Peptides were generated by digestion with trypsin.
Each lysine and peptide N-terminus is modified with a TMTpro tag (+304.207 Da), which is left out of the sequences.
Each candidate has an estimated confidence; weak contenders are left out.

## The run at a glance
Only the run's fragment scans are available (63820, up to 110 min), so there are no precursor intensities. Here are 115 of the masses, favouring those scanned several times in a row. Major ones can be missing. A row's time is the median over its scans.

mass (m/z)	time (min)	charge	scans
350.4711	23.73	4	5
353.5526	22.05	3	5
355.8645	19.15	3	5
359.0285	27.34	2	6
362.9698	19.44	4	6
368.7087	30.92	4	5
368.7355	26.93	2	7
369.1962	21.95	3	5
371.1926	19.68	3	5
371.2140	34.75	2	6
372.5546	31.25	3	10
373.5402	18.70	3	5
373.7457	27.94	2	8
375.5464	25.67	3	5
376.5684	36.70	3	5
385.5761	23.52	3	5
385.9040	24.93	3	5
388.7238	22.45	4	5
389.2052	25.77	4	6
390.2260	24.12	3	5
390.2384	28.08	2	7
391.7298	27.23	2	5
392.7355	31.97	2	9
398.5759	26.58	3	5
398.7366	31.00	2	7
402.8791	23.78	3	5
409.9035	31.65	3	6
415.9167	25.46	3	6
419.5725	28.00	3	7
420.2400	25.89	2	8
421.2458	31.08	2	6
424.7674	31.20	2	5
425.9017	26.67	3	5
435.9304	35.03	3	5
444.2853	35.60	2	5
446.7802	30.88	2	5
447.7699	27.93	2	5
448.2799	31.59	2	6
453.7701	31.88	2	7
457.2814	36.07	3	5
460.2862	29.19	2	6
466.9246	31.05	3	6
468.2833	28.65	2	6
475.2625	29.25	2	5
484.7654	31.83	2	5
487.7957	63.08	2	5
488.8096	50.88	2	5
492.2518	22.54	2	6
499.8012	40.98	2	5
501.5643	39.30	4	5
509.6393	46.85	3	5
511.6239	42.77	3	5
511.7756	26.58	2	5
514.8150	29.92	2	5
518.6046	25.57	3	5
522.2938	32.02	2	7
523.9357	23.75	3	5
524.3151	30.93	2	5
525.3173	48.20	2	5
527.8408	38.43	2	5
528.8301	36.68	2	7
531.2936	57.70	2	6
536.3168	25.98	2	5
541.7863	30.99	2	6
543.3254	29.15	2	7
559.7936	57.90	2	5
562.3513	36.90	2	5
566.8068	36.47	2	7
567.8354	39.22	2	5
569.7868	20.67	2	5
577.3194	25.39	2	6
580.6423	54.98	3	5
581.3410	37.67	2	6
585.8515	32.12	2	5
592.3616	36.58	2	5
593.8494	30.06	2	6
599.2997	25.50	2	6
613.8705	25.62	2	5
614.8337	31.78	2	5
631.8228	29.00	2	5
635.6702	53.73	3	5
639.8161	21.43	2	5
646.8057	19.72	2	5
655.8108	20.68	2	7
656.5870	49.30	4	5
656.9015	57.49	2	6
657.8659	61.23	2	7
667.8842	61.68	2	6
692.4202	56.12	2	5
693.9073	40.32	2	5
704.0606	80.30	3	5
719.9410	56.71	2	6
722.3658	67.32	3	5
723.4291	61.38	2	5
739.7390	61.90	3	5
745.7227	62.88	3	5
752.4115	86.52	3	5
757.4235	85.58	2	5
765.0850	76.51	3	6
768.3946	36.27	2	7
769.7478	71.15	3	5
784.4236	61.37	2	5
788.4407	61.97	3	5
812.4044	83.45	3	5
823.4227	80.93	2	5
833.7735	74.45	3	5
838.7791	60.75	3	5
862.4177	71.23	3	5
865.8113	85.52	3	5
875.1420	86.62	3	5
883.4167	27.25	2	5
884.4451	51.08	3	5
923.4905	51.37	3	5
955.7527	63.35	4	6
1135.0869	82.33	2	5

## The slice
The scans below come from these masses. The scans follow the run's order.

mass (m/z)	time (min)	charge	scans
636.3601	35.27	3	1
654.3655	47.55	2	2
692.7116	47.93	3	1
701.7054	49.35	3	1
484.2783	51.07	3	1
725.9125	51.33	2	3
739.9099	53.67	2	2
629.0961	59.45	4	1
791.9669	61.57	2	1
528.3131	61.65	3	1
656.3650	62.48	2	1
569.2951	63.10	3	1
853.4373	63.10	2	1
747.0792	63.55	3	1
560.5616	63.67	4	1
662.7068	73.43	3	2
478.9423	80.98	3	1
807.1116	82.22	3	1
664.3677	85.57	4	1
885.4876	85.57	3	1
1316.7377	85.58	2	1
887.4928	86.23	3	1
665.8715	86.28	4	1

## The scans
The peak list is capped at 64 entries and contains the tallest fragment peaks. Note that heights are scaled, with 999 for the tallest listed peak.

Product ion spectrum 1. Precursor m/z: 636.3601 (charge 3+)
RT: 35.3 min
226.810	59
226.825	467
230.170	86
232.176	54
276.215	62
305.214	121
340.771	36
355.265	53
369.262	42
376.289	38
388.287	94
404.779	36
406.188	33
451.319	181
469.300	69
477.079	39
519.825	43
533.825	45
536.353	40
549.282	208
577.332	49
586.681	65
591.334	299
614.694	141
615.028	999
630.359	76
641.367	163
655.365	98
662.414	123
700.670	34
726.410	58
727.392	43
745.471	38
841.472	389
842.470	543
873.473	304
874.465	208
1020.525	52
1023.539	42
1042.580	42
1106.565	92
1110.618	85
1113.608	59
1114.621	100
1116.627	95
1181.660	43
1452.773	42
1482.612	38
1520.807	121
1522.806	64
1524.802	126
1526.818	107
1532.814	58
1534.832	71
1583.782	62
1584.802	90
Candidates, best first: {"KAEEDQM(ox)K": "90%"}
What each peak is:
whole tag: 305.214
b(1)(2+): 369.262
b(2)(2+): 404.779
y(1): 451.319
b(3)(2+): 469.300
b(4)(2+): 533.825
b(5)(2+): 591.334
precursor-CH4SO(3+): 615.028
precursor-H2O(3+): 630.359
b(6)(2+): 655.365
y(3)-CH4SO: 662.414
y(3): 726.410
y(7)-CH4SO: 1106.565
b(5): 1181.660

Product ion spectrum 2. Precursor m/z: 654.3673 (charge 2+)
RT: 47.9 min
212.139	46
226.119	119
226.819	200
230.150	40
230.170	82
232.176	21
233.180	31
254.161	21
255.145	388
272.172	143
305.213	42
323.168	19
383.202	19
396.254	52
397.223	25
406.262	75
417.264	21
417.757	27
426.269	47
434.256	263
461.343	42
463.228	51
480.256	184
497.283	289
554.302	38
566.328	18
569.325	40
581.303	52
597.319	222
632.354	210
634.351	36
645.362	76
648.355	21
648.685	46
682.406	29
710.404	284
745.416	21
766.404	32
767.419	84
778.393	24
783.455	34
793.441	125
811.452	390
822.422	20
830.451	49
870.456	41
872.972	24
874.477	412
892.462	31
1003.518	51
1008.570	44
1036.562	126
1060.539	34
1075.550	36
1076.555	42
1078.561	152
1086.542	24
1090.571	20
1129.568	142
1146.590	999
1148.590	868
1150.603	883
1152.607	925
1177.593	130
Candidates, best first: {"EYLTPQPR": "95%"}
What each peak is:
y(2)-H2O: 254.161
y(2)-NH3: 255.145
y(2): 272.172
whole tag: 305.213
y(3)-NH3: 383.202
a(1): 406.262
b(1): 434.256
y(4)-NH3: 480.256
y(4): 497.283
a(2): 569.325
y(5)-NH3: 581.303
b(2): 597.319
precursor-H2O(2+): 645.362
a(3): 682.406
b(3): 710.404
a(4): 783.455
b(4)-H2O: 793.441
b(4): 811.452
y(7): 874.477
a(6): 1008.570
b(6): 1036.562

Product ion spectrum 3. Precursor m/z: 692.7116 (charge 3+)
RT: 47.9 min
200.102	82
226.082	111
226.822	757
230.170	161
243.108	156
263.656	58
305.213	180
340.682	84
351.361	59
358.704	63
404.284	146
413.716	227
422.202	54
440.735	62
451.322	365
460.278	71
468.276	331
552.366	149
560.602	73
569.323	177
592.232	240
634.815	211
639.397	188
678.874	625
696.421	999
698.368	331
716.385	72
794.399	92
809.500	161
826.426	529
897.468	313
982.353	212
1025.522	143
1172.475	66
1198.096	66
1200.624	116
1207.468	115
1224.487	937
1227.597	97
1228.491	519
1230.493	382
Candidates, best first: {"YTEQAQNQIGSTK": "99%"}
What each peak is:
whole tag: 305.213
y(1): 451.322
y(6)-H2O(2+): 460.278
b(1): 468.276
y(2): 552.366
b(2): 569.323
y(3): 639.397
y(4): 696.421
b(3): 698.368
y(5): 809.500
b(4): 826.426
b(5): 897.468
b(6): 1025.522

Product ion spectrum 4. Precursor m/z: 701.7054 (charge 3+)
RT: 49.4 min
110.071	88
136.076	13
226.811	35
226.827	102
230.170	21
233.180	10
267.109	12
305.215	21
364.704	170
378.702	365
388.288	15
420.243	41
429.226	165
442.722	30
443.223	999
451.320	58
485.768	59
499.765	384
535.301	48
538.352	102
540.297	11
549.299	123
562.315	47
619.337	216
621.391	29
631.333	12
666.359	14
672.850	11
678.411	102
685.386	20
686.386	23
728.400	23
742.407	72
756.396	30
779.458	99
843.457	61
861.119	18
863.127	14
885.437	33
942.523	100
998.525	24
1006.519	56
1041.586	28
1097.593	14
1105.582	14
Candidates, best first: {"DAAGHELVYTGM(ox)SK": "99%"}
What each peak is:
imm H: 110.071
imm Y: 136.076
int(HE): 267.109
whole tag: 305.215
b(5)(2+): 378.702
b(1): 420.243
b(6)(2+): 443.223
y(1): 451.320
b(7)(2+): 499.765
y(2): 538.352
b(8)-H2O(2+): 540.297
b(8)(2+): 549.299
b(3): 562.315
b(4): 619.337
y(3)-CH4SO: 621.391
y(4)-CH4SO: 678.411
y(3): 685.386
a(5): 728.400
y(4): 742.407
b(5): 756.396
y(5)-CH4SO: 779.458
y(5): 843.457
b(6): 885.437
y(6)-CH4SO: 942.523
b(7): 998.525
y(6): 1006.519
y(7)-CH4SO: 1041.586
b(8): 1097.593
y(7): 1105.582

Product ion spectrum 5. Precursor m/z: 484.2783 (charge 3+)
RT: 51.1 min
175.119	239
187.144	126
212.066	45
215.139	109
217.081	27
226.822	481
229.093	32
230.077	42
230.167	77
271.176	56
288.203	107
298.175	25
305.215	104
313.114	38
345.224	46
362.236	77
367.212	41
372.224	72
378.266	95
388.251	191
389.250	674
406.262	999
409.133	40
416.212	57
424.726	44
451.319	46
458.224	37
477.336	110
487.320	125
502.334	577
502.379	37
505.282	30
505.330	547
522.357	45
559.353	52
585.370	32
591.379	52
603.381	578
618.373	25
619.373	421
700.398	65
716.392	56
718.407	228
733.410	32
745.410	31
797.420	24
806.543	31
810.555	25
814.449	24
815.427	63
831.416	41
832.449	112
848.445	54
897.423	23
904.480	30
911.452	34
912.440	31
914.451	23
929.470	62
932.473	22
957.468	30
Candidates, best first: {"TVNNDTLTIR": "99%"}
What each peak is:
y(1): 175.119
int(TL-CO): 187.144
int(TL): 215.139
int(DT): 217.081
int(NN): 229.093
int(ND): 230.077
y(2)-NH3: 271.176
y(2): 288.203
whole tag: 305.215
y(3)-NH3: 372.224
a(1): 378.266
y(3): 389.250
b(1): 406.262
a(2): 477.336
b(2)-H2O: 487.320
y(4): 502.334
b(2): 505.330
y(5)-H2O: 585.370
a(3): 591.379
y(5): 603.381
b(3): 619.373
y(6)-H2O: 700.398
b(4)-NH3: 716.392
y(6): 718.407
b(4): 733.410
y(7)-NH3: 815.427
b(5)-NH3: 831.416
y(7): 832.449
b(5): 848.445
y(8)-NH3: 929.470

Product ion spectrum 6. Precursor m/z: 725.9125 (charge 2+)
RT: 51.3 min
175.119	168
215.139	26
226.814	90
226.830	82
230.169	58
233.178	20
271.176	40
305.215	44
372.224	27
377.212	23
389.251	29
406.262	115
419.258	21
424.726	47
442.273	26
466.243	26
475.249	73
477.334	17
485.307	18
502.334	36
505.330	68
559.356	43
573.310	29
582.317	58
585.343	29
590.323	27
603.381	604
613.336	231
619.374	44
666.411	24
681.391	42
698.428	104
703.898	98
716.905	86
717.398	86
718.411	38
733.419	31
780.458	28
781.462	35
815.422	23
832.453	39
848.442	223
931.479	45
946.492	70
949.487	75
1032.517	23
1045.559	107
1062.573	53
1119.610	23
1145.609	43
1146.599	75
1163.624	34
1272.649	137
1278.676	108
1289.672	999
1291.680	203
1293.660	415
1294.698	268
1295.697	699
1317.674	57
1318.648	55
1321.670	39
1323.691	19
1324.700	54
Same neutral mass as scan 5, at another charge and at about the same time. Recurring here: that scan's b(4), b(5), y(1), y(3), y(4), y(5), y(6) and y(7).
Candidates, best first: {"TVNNDTLTIR": "99%"}
What each peak is:
y(1): 175.119
y(2)-NH3: 271.176
whole tag: 305.215
y(3)-NH3: 372.224
y(3): 389.251
b(1): 406.262
a(2): 477.334
y(4)-NH3: 485.307
y(4): 502.334
b(2): 505.330
y(5): 603.381
b(3): 619.374
precursor-H2O(2+): 716.905
precursor-NH3(2+): 717.398
y(6): 718.411
b(4): 733.419
y(7)-NH3: 815.422
y(7): 832.453
b(5): 848.442
b(6)-H2O: 931.479
y(8): 946.492
b(6): 949.487
y(9): 1045.559
b(7): 1062.573
b(8)-H2O: 1145.609
b(8)-NH3: 1146.599
b(8): 1163.624

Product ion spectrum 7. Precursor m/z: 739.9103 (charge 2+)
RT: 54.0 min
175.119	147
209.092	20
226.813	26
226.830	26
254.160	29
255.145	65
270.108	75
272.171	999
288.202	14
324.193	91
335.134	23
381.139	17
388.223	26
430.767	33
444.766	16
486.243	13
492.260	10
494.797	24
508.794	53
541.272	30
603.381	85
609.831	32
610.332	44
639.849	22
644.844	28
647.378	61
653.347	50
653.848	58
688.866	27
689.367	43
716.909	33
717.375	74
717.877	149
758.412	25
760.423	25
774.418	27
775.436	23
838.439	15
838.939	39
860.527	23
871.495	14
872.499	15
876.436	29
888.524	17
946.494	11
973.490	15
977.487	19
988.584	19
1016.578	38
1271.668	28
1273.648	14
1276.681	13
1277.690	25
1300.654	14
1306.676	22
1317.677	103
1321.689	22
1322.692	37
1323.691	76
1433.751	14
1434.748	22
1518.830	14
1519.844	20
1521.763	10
Candidates, best first: {"T(fo)VNNDTLTIR": "40%"}
What each peak is:
y(1): 175.119
y(2): 288.202
y(5): 603.381
b(5): 876.436
y(8): 946.494
b(6): 977.487

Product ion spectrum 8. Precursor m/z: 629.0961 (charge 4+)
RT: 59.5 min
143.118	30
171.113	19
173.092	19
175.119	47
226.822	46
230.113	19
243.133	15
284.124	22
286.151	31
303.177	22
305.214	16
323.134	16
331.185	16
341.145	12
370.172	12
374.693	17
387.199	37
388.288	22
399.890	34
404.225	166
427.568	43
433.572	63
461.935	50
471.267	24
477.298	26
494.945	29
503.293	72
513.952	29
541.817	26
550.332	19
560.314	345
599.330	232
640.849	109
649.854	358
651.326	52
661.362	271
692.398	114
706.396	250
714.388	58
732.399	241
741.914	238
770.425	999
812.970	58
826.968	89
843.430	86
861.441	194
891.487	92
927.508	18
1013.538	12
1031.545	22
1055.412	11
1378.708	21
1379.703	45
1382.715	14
Candidates, best first: {"IIREHEDTLAGIEATGVTQR": "99%"}
What each peak is:
int(GI-CO): 143.118
int(GI): 171.113
int(AT): 173.092
y(1): 175.119
int(TQ): 230.113
int(IE): 243.133
y(2)-NH3: 286.151
y(2): 303.177
whole tag: 305.214
y(6)(2+): 331.185
y(3)-NH3: 387.199
b(7)(3+): 399.890
y(3): 404.225
b(8)(3+): 433.572
b(9)(3+): 471.267
b(5)(2+): 477.298
b(10)(3+): 494.945
y(4): 503.293
b(11)(3+): 513.952
b(6)(2+): 541.817
y(5): 560.314
b(7)(2+): 599.330
b(8)-H2O(2+): 640.849
b(8)(2+): 649.854
y(6): 661.362
b(9)(2+): 706.396
y(7)-H2O: 714.388
y(7): 732.399
b(10)(2+): 741.914
b(11)(2+): 770.425
b(12)(2+): 826.968
y(8)-H2O: 843.430
y(8): 861.441
b(13)(2+): 891.487
y(10)-H2O: 1013.538
y(10): 1031.545

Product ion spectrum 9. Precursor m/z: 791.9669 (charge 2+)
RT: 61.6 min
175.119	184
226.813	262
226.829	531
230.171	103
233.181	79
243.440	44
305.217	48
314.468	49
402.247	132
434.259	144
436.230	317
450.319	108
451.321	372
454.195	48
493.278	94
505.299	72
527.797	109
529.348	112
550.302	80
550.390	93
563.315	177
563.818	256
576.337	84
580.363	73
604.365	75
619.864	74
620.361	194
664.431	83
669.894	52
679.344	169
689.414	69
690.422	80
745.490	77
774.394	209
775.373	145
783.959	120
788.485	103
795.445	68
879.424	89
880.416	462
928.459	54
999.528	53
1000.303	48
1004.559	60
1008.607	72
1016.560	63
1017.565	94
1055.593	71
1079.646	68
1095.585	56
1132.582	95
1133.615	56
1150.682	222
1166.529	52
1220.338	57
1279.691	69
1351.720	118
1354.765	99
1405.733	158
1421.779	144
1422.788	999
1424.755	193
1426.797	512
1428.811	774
Candidates, best first: {"EAALVHEALVAR": "90%"}
What each peak is:
y(1): 175.119
whole tag: 305.217
b(1): 434.259
b(2): 505.299
b(7)(2+): 527.797
y(5): 529.348
b(8)(2+): 563.315
b(3): 576.337
b(9)(2+): 619.864
b(4): 689.414
b(5): 788.485
y(7): 795.445

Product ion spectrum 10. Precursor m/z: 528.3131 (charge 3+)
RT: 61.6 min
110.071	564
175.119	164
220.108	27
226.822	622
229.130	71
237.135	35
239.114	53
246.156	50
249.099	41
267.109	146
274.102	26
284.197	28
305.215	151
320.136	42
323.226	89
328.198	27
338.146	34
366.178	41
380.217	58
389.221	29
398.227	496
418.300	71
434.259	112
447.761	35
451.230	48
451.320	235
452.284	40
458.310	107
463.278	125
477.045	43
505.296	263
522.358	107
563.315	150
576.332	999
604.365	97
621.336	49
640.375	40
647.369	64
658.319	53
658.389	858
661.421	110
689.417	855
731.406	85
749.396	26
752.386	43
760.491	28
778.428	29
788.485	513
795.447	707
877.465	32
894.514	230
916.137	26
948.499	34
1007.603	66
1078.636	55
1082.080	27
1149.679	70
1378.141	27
The same neutral mass as scan 9, in a different charge state and at about the same time. Shared peaks include that scan's b(1), b(2), b(3), b(4), b(5), b(8)(2+), y(1) and y(7).
Candidates, best first: {"EAALVHEALVAR": "99%"}
What each peak is:
imm H: 110.071
y(1): 175.119
y(2)-NH3: 229.130
int(VH): 237.135
int(HE-CO): 239.114
y(2): 246.156
int(HE-H2O): 249.099
int(HE): 267.109
int(ALV): 284.197
whole tag: 305.215
int(HEA-H2O): 320.136
y(3)-NH3: 328.198
int(HEA): 338.146
int(VHE): 366.178
y(7)-H2O(2+): 389.221
y(7)(2+): 398.227
b(1): 434.259
y(8)(2+): 447.761
int(HEAL): 451.230
y(4): 458.310
b(6)(2+): 463.278
b(2): 505.296
b(8)(2+): 563.315
b(3): 576.332
y(6)-H2O: 640.375
y(6): 658.389
a(4): 661.421
b(4): 689.417
a(5): 760.491
y(7)-NH3: 778.428
b(5): 788.485
y(7): 795.447
y(8): 894.514
y(9): 1007.603
y(10): 1078.636
y(11): 1149.679

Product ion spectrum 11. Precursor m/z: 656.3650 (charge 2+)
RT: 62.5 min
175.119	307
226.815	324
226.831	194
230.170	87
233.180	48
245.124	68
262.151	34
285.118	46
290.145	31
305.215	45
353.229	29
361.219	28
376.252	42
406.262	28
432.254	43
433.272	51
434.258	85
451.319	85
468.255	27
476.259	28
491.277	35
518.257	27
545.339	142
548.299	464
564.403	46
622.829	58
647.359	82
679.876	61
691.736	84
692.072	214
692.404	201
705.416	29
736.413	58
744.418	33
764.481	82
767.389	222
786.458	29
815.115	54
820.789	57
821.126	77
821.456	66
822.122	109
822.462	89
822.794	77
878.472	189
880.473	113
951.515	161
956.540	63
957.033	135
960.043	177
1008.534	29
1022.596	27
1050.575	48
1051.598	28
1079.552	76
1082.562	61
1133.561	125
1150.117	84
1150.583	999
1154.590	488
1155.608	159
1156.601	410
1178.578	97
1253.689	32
Candidates, best first: {"EGFELAVSR": "99%"}
What each peak is:
y(1): 175.119
y(2)-NH3: 245.124
y(2): 262.151
whole tag: 305.215
y(3): 361.219
a(1): 406.262
y(4): 432.254
b(1): 434.258
b(2): 491.277
y(5): 545.339
precursor-H2O(2+): 647.359
b(4): 767.389
y(7): 821.456
y(8): 878.472
b(5): 880.473
b(6): 951.515
b(7): 1050.575

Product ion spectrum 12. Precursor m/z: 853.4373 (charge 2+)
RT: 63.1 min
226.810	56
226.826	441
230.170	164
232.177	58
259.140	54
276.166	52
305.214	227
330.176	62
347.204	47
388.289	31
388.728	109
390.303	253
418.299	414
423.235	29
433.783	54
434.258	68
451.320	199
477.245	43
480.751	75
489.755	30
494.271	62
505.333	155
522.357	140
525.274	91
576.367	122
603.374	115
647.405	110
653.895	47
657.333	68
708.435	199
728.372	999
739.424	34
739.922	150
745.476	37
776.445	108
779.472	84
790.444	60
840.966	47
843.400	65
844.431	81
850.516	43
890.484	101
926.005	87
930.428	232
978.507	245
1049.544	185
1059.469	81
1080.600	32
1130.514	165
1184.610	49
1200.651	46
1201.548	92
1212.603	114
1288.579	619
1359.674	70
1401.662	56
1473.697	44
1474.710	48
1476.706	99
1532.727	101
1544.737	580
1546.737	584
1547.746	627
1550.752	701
Candidates, best first: {"ISAAESDAYFATR": "99%"}
What each peak is:
y(2)-NH3: 259.140
y(2): 276.166
whole tag: 305.214
y(3)-NH3: 330.176
y(3): 347.204
a(1): 390.303
b(1): 418.299
y(4)-NH3: 477.245
y(4): 494.271
b(2): 505.333
b(3): 576.367
b(4): 647.405
y(5): 657.333
y(6): 728.372
b(5): 776.445
y(7): 843.400
precursor-H2O(2+): 844.431
y(8): 930.428
b(7): 978.507
b(8): 1049.544
y(9): 1059.469
y(10): 1130.514
a(9): 1184.610
y(11): 1201.548
b(9): 1212.603
y(12): 1288.579
b(10): 1359.674
Probably co-isolated: EKPLETGDTEAAWAK, 3+, precursor 853.48. Ions: y(1) 451.320, y(2) 522.357, y(3) 708.435, y(4) 779.472, y(5) 850.516, y(7) 1080.600

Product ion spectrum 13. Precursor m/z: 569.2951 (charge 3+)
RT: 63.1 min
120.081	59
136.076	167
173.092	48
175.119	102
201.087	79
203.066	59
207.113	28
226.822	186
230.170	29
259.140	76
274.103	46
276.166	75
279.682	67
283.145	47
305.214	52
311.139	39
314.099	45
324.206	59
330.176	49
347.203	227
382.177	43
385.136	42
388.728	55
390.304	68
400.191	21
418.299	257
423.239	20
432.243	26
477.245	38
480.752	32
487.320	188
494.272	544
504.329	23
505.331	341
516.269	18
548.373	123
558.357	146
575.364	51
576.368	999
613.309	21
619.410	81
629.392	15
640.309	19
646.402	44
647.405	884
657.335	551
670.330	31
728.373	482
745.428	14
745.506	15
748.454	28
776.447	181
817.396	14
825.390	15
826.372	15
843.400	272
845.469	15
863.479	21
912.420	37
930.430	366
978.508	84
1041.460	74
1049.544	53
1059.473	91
The same neutral mass as scan 12, at another charge and at about the same time. Shared peaks include that scan's y(2), y(3), y(4), y(5), y(6), y(7), y(8) and y(9).
Candidates, best first: {"ISAAESDAYFATR": "99%"}
What each peak is:
imm F: 120.081
imm Y: 136.076
int(AT): 173.092
y(1): 175.119
int(AE): 201.087
int(SD): 203.066
y(2)-NH3: 259.140
int(SDA): 274.103
y(2): 276.166
int(YF-CO): 283.145
whole tag: 305.214
int(YF): 311.139
y(3)-NH3: 330.176
y(3): 347.203
int(AYF): 382.177
a(1): 390.304
b(1): 418.299
y(4)-NH3: 477.245
b(2)-H2O: 487.320
y(4): 494.272
b(2): 505.331
a(3): 548.373
b(3)-H2O: 558.357
b(3): 576.368
a(4): 619.410
b(4)-H2O: 629.392
y(5)-NH3: 640.309
b(4): 647.405
y(5): 657.335
y(6): 728.373
a(5): 748.454
b(5): 776.447
y(7)-H2O: 825.390
y(7)-NH3: 826.372
y(7): 843.400
b(6)-H2O: 845.469
b(6): 863.479
y(8)-H2O: 912.420
y(8): 930.430
b(7): 978.508
y(9)-H2O: 1041.460
b(8): 1049.544
y(9): 1059.473

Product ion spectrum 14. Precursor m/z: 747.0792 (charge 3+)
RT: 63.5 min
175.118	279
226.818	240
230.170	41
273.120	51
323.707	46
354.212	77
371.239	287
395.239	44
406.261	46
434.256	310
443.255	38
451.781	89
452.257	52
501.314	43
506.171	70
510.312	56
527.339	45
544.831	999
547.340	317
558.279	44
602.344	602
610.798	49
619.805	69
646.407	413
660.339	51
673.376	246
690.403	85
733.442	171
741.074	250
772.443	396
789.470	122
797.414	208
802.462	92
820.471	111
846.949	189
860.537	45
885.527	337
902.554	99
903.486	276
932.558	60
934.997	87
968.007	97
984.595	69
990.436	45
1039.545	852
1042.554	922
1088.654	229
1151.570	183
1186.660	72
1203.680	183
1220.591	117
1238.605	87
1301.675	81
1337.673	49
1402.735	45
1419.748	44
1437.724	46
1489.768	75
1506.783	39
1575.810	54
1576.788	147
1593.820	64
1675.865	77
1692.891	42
Candidates, best first: {"EIVSSTDDSVIVYRPVR": "99%"}
What each peak is:
y(1): 175.118
y(3)-NH3: 354.212
y(3): 371.239
y(6)(2+): 395.239
a(1): 406.261
b(1): 434.256
y(7)(2+): 451.781
y(8)(2+): 501.314
y(4)-NH3: 510.312
y(4): 527.339
y(9)(2+): 544.831
b(2): 547.340
y(10)(2+): 602.344
b(3): 646.407
y(5)-NH3: 673.376
y(5): 690.403
b(4): 733.442
precursor-H2O(3+): 741.074
y(6)-NH3: 772.443
y(6): 789.470
y(14)(2+): 797.414
b(5)-H2O: 802.462
b(5): 820.471
y(15)(2+): 846.949
y(7)-NH3: 885.527
y(7): 902.554
y(16)(2+): 903.486
b(14)(2+): 934.997
y(8)-NH3: 984.595
y(9): 1088.654
b(8): 1151.570
y(10)-NH3: 1186.660
y(10): 1203.680
b(9)-H2O: 1220.591
b(9): 1238.605
y(11)-NH3: 1301.675
b(10): 1337.673
y(12)-NH3: 1402.735
y(12): 1419.748
y(13)-NH3: 1489.768
y(13): 1506.783
y(14)-H2O: 1575.810
y(14)-NH3: 1576.788
y(14): 1593.820
y(15)-NH3: 1675.865
y(15): 1692.891

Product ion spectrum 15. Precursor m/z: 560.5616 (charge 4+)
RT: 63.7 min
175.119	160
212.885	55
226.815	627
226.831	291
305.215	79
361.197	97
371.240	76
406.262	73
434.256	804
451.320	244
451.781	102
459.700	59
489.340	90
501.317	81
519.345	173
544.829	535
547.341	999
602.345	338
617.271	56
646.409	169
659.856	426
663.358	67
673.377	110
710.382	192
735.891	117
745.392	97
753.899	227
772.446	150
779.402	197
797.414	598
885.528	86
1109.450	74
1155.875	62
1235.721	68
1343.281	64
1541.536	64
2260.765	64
Same neutral mass as scan 14, in a different charge state and at about the same time. The peaks in common include scan 14's b(3), y(1), y(3), y(7)(2+), y(8)(2+), y(9)(2+), y(10)(2+) and y(14)(2+).
Candidates, best first: {"EIVSSTDDSVIVYRPVR": "99%"}
What each peak is:
y(1): 175.119
whole tag: 305.215
y(3): 371.240
a(1): 406.262
b(1): 434.256
y(7)(2+): 451.781
y(8)(2+): 501.317
a(2): 519.345
y(9)(2+): 544.829
b(2): 547.341
y(10)(2+): 602.345
b(3): 646.409
y(11)(2+): 659.856
y(5)-NH3: 673.377
y(12)(2+): 710.382
y(13)-NH3(2+): 745.392
y(13)(2+): 753.899
y(6)-NH3: 772.446
y(14)(2+): 797.414
y(7)-NH3: 885.528

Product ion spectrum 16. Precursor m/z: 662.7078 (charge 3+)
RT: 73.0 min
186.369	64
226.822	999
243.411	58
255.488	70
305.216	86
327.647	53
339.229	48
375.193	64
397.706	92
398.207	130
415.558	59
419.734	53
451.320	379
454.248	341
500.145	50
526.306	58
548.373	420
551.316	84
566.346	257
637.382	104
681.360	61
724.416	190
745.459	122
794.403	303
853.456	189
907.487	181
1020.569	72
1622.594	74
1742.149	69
Candidates, best first: {"VM(ox)ENLLLESADK": "99%"}
What each peak is:
whole tag: 305.216
y(1): 451.320
b(2): 551.316
y(2): 566.346
y(3): 637.382
y(4): 724.416
b(4): 794.403
y(5): 853.456
b(5): 907.487
b(6): 1020.569

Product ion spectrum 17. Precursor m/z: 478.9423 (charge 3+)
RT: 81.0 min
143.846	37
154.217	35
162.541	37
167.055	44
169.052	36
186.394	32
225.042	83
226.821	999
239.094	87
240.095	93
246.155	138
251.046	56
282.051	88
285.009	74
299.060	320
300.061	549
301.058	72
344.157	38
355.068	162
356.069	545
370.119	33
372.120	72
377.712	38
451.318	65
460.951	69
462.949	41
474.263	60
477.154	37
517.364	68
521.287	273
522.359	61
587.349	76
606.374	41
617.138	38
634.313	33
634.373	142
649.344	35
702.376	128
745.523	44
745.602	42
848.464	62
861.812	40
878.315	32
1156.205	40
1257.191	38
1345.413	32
Candidates, best first: {"TDIVDLIDAR": "99%"}
What each peak is:
y(2): 246.155
y(3)-NH3: 344.157
y(4): 474.263
b(2): 521.287
y(5): 587.349
a(3): 606.374
b(3): 634.373
y(6): 702.376
b(5): 848.464

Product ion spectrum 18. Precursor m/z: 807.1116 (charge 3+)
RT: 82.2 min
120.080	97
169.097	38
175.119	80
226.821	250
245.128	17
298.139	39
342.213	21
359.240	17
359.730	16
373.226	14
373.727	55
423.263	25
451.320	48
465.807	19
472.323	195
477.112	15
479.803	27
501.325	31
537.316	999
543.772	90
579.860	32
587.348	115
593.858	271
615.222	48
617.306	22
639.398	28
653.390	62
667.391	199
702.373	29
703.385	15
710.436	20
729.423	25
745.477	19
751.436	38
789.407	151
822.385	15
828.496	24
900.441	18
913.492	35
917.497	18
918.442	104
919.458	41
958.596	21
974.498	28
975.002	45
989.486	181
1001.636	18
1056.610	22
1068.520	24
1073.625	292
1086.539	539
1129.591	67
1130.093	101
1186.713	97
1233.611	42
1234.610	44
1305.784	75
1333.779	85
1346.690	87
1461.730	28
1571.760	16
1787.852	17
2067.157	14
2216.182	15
Candidates, best first: {"VRGEVIDIFPAESDDIALR": "99%"}
What each peak is:
imm F: 120.080
int(PA): 169.097
y(1): 175.119
int(FP): 245.128
int(PAE): 298.139
y(3)-NH3: 342.213
y(3): 359.240
b(4)(2+): 373.727
b(5)(2+): 423.263
y(4): 472.323
b(6)(2+): 479.803
b(7)(2+): 537.316
y(10)(2+): 543.772
y(5): 587.348
b(8)(2+): 593.858
int(PAESDD): 615.222
y(11)(2+): 617.306
b(9)(2+): 667.391
y(6): 702.373
b(4)-NH3: 729.423
b(11)(2+): 751.436
y(7): 789.407
y(8)-H2O: 900.441
y(8): 918.442
b(6): 958.596
b(15)(2+): 974.498
b(15)(2+)+i: 975.002
y(9): 989.486
y(10)-H2O: 1068.520
b(7): 1073.625
y(10): 1086.539
b(8): 1186.713
y(11): 1233.611
y(11)+i: 1234.610
a(9): 1305.784
b(9): 1333.779
y(12): 1346.690
y(13): 1461.730

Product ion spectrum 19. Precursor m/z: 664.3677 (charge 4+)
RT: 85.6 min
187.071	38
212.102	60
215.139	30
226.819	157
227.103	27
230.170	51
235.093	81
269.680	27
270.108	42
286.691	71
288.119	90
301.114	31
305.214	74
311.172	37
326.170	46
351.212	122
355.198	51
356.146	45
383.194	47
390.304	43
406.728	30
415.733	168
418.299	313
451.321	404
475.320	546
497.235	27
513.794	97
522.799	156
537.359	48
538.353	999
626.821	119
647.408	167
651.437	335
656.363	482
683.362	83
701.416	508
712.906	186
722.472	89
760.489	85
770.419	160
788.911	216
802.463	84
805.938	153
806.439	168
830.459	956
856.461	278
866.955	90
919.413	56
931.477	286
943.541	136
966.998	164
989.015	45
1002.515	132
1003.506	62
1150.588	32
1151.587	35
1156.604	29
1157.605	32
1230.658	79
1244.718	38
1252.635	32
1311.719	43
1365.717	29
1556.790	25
Candidates, best first: none found

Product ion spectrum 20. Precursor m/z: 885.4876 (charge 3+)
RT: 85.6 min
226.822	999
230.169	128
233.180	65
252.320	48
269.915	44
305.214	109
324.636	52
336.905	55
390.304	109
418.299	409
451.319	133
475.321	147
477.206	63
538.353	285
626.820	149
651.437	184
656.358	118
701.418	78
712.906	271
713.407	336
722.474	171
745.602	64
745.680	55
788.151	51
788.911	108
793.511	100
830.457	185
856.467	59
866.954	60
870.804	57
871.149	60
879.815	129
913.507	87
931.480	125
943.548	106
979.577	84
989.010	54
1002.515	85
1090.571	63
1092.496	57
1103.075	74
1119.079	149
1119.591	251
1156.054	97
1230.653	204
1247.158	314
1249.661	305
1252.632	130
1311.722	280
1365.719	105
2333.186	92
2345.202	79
Candidates, best first: unassigned

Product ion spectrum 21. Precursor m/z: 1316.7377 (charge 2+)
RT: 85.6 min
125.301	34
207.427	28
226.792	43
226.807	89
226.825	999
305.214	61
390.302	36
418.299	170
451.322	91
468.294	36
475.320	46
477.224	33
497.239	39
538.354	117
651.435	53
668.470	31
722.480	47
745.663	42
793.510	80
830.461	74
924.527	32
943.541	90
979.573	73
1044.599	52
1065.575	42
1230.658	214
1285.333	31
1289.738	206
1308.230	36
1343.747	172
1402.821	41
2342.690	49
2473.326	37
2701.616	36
Candidates, best first: {"LGPEEITADIPNVGEAALSK": "99%"}
What each peak is:
whole tag: 305.214
a(1): 390.302
b(1): 418.299
y(1): 451.322
b(2): 475.320
int(PNVGE): 497.239
y(2): 538.354
y(3): 651.435
y(4): 722.480
y(5): 793.510
b(5): 830.461
b(6): 943.541
y(7): 979.573
b(7): 1044.599
b(9): 1230.658
y(10): 1289.738
precursor-NH3(2+): 1308.230
b(10): 1343.747
y(11): 1402.821

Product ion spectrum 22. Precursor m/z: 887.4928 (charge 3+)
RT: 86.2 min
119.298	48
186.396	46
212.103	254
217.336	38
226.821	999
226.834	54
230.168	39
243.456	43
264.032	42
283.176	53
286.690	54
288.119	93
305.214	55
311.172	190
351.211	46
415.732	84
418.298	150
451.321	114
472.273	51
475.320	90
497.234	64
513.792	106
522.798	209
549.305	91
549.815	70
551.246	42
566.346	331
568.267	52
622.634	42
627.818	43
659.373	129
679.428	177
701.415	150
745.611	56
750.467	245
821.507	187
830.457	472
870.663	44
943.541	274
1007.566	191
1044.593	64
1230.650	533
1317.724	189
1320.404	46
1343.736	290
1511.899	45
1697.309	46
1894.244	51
Compared with scan 21, the neutral mass is about 28.00 Da heavier. Recurring here: scan 21's b(1), b(2), b(5), b(6), b(7), b(9), b(10) and y(1). Moved by the same mass: that scan's y(2) to 566.346, y(3) to 679.428, y(4) to 750.467, y(5) to 821.507, y(7) to 1007.566.
Candidates, best first: {"LGPEEITADIPNVGEAALS(fo)K": "90%"}
What each peak is:
int(PN): 212.103
int(TAD): 288.119
whole tag: 305.214
int(PNV): 311.172
b(1): 418.298
y(1): 451.321
b(2): 475.320
int(PNVGE): 497.234
y(2): 566.346
y(10)(2+): 659.373
y(3): 679.428
b(4): 701.415
y(4): 750.467
y(5): 821.507
b(5): 830.457
b(6): 943.541
y(7): 1007.566
b(7): 1044.593
b(9): 1230.650
y(10): 1317.724
b(10): 1343.736

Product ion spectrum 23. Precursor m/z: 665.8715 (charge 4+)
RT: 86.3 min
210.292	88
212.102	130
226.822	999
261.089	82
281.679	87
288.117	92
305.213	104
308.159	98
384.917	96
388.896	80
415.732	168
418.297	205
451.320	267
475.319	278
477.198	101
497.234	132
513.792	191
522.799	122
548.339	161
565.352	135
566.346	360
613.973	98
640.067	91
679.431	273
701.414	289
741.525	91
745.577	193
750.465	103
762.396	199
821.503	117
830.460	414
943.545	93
The same neutral mass as scan 22, at another charge and at about the same time. Shared peaks include scan 22's b(4), b(5), b(6), y(1), y(2), y(3), y(4) and y(5).
Candidates, best first: {"LGPEEITADIPNVGEAALS(fo)K": "90%"}
What each peak is:
int(PN): 212.102
int(TAD): 288.117
whole tag: 305.213
b(1): 418.297
y(1): 451.320
b(2): 475.319
int(PNVGE): 497.234
y(2)-H2O: 548.339
y(2): 566.346
y(3): 679.431
b(4): 701.414
y(4): 750.465
y(5): 821.503
b(5): 830.460
b(6): 943.545

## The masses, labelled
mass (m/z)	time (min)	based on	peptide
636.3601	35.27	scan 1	KAEEDQM(ox)K
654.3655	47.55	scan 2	EYLTPQPR
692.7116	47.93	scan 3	YTEQAQNQIGSTK
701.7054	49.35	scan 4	DAAGHELVYTGM(ox)SK
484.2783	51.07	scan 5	TVNNDTLTIR
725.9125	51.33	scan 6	TVNNDTLTIR
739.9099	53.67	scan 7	T(fo)VNNDTLTIR (only a guess)
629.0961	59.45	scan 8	IIREHEDTLAGIEATGVTQR
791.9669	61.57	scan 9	EAALVHEALVAR
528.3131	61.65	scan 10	EAALVHEALVAR
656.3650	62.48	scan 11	EGFELAVSR
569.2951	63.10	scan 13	ISAAESDAYFATR
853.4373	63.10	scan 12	ISAAESDAYFATR
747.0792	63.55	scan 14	EIVSSTDDSVIVYRPVR
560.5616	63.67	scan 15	EIVSSTDDSVIVYRPVR
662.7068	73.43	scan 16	VM(ox)ENLLLESADK
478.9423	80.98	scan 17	TDIVDLIDAR
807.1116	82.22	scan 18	VRGEVIDIFPAESDDIALR
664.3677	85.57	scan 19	unknown
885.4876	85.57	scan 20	unknown
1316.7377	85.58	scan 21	LGPEEITADIPNVGEAALSK
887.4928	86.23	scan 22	LGPEEITADIPNVGEAALS(fo)K
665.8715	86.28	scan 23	LGPEEITADIPNVGEAALS(fo)K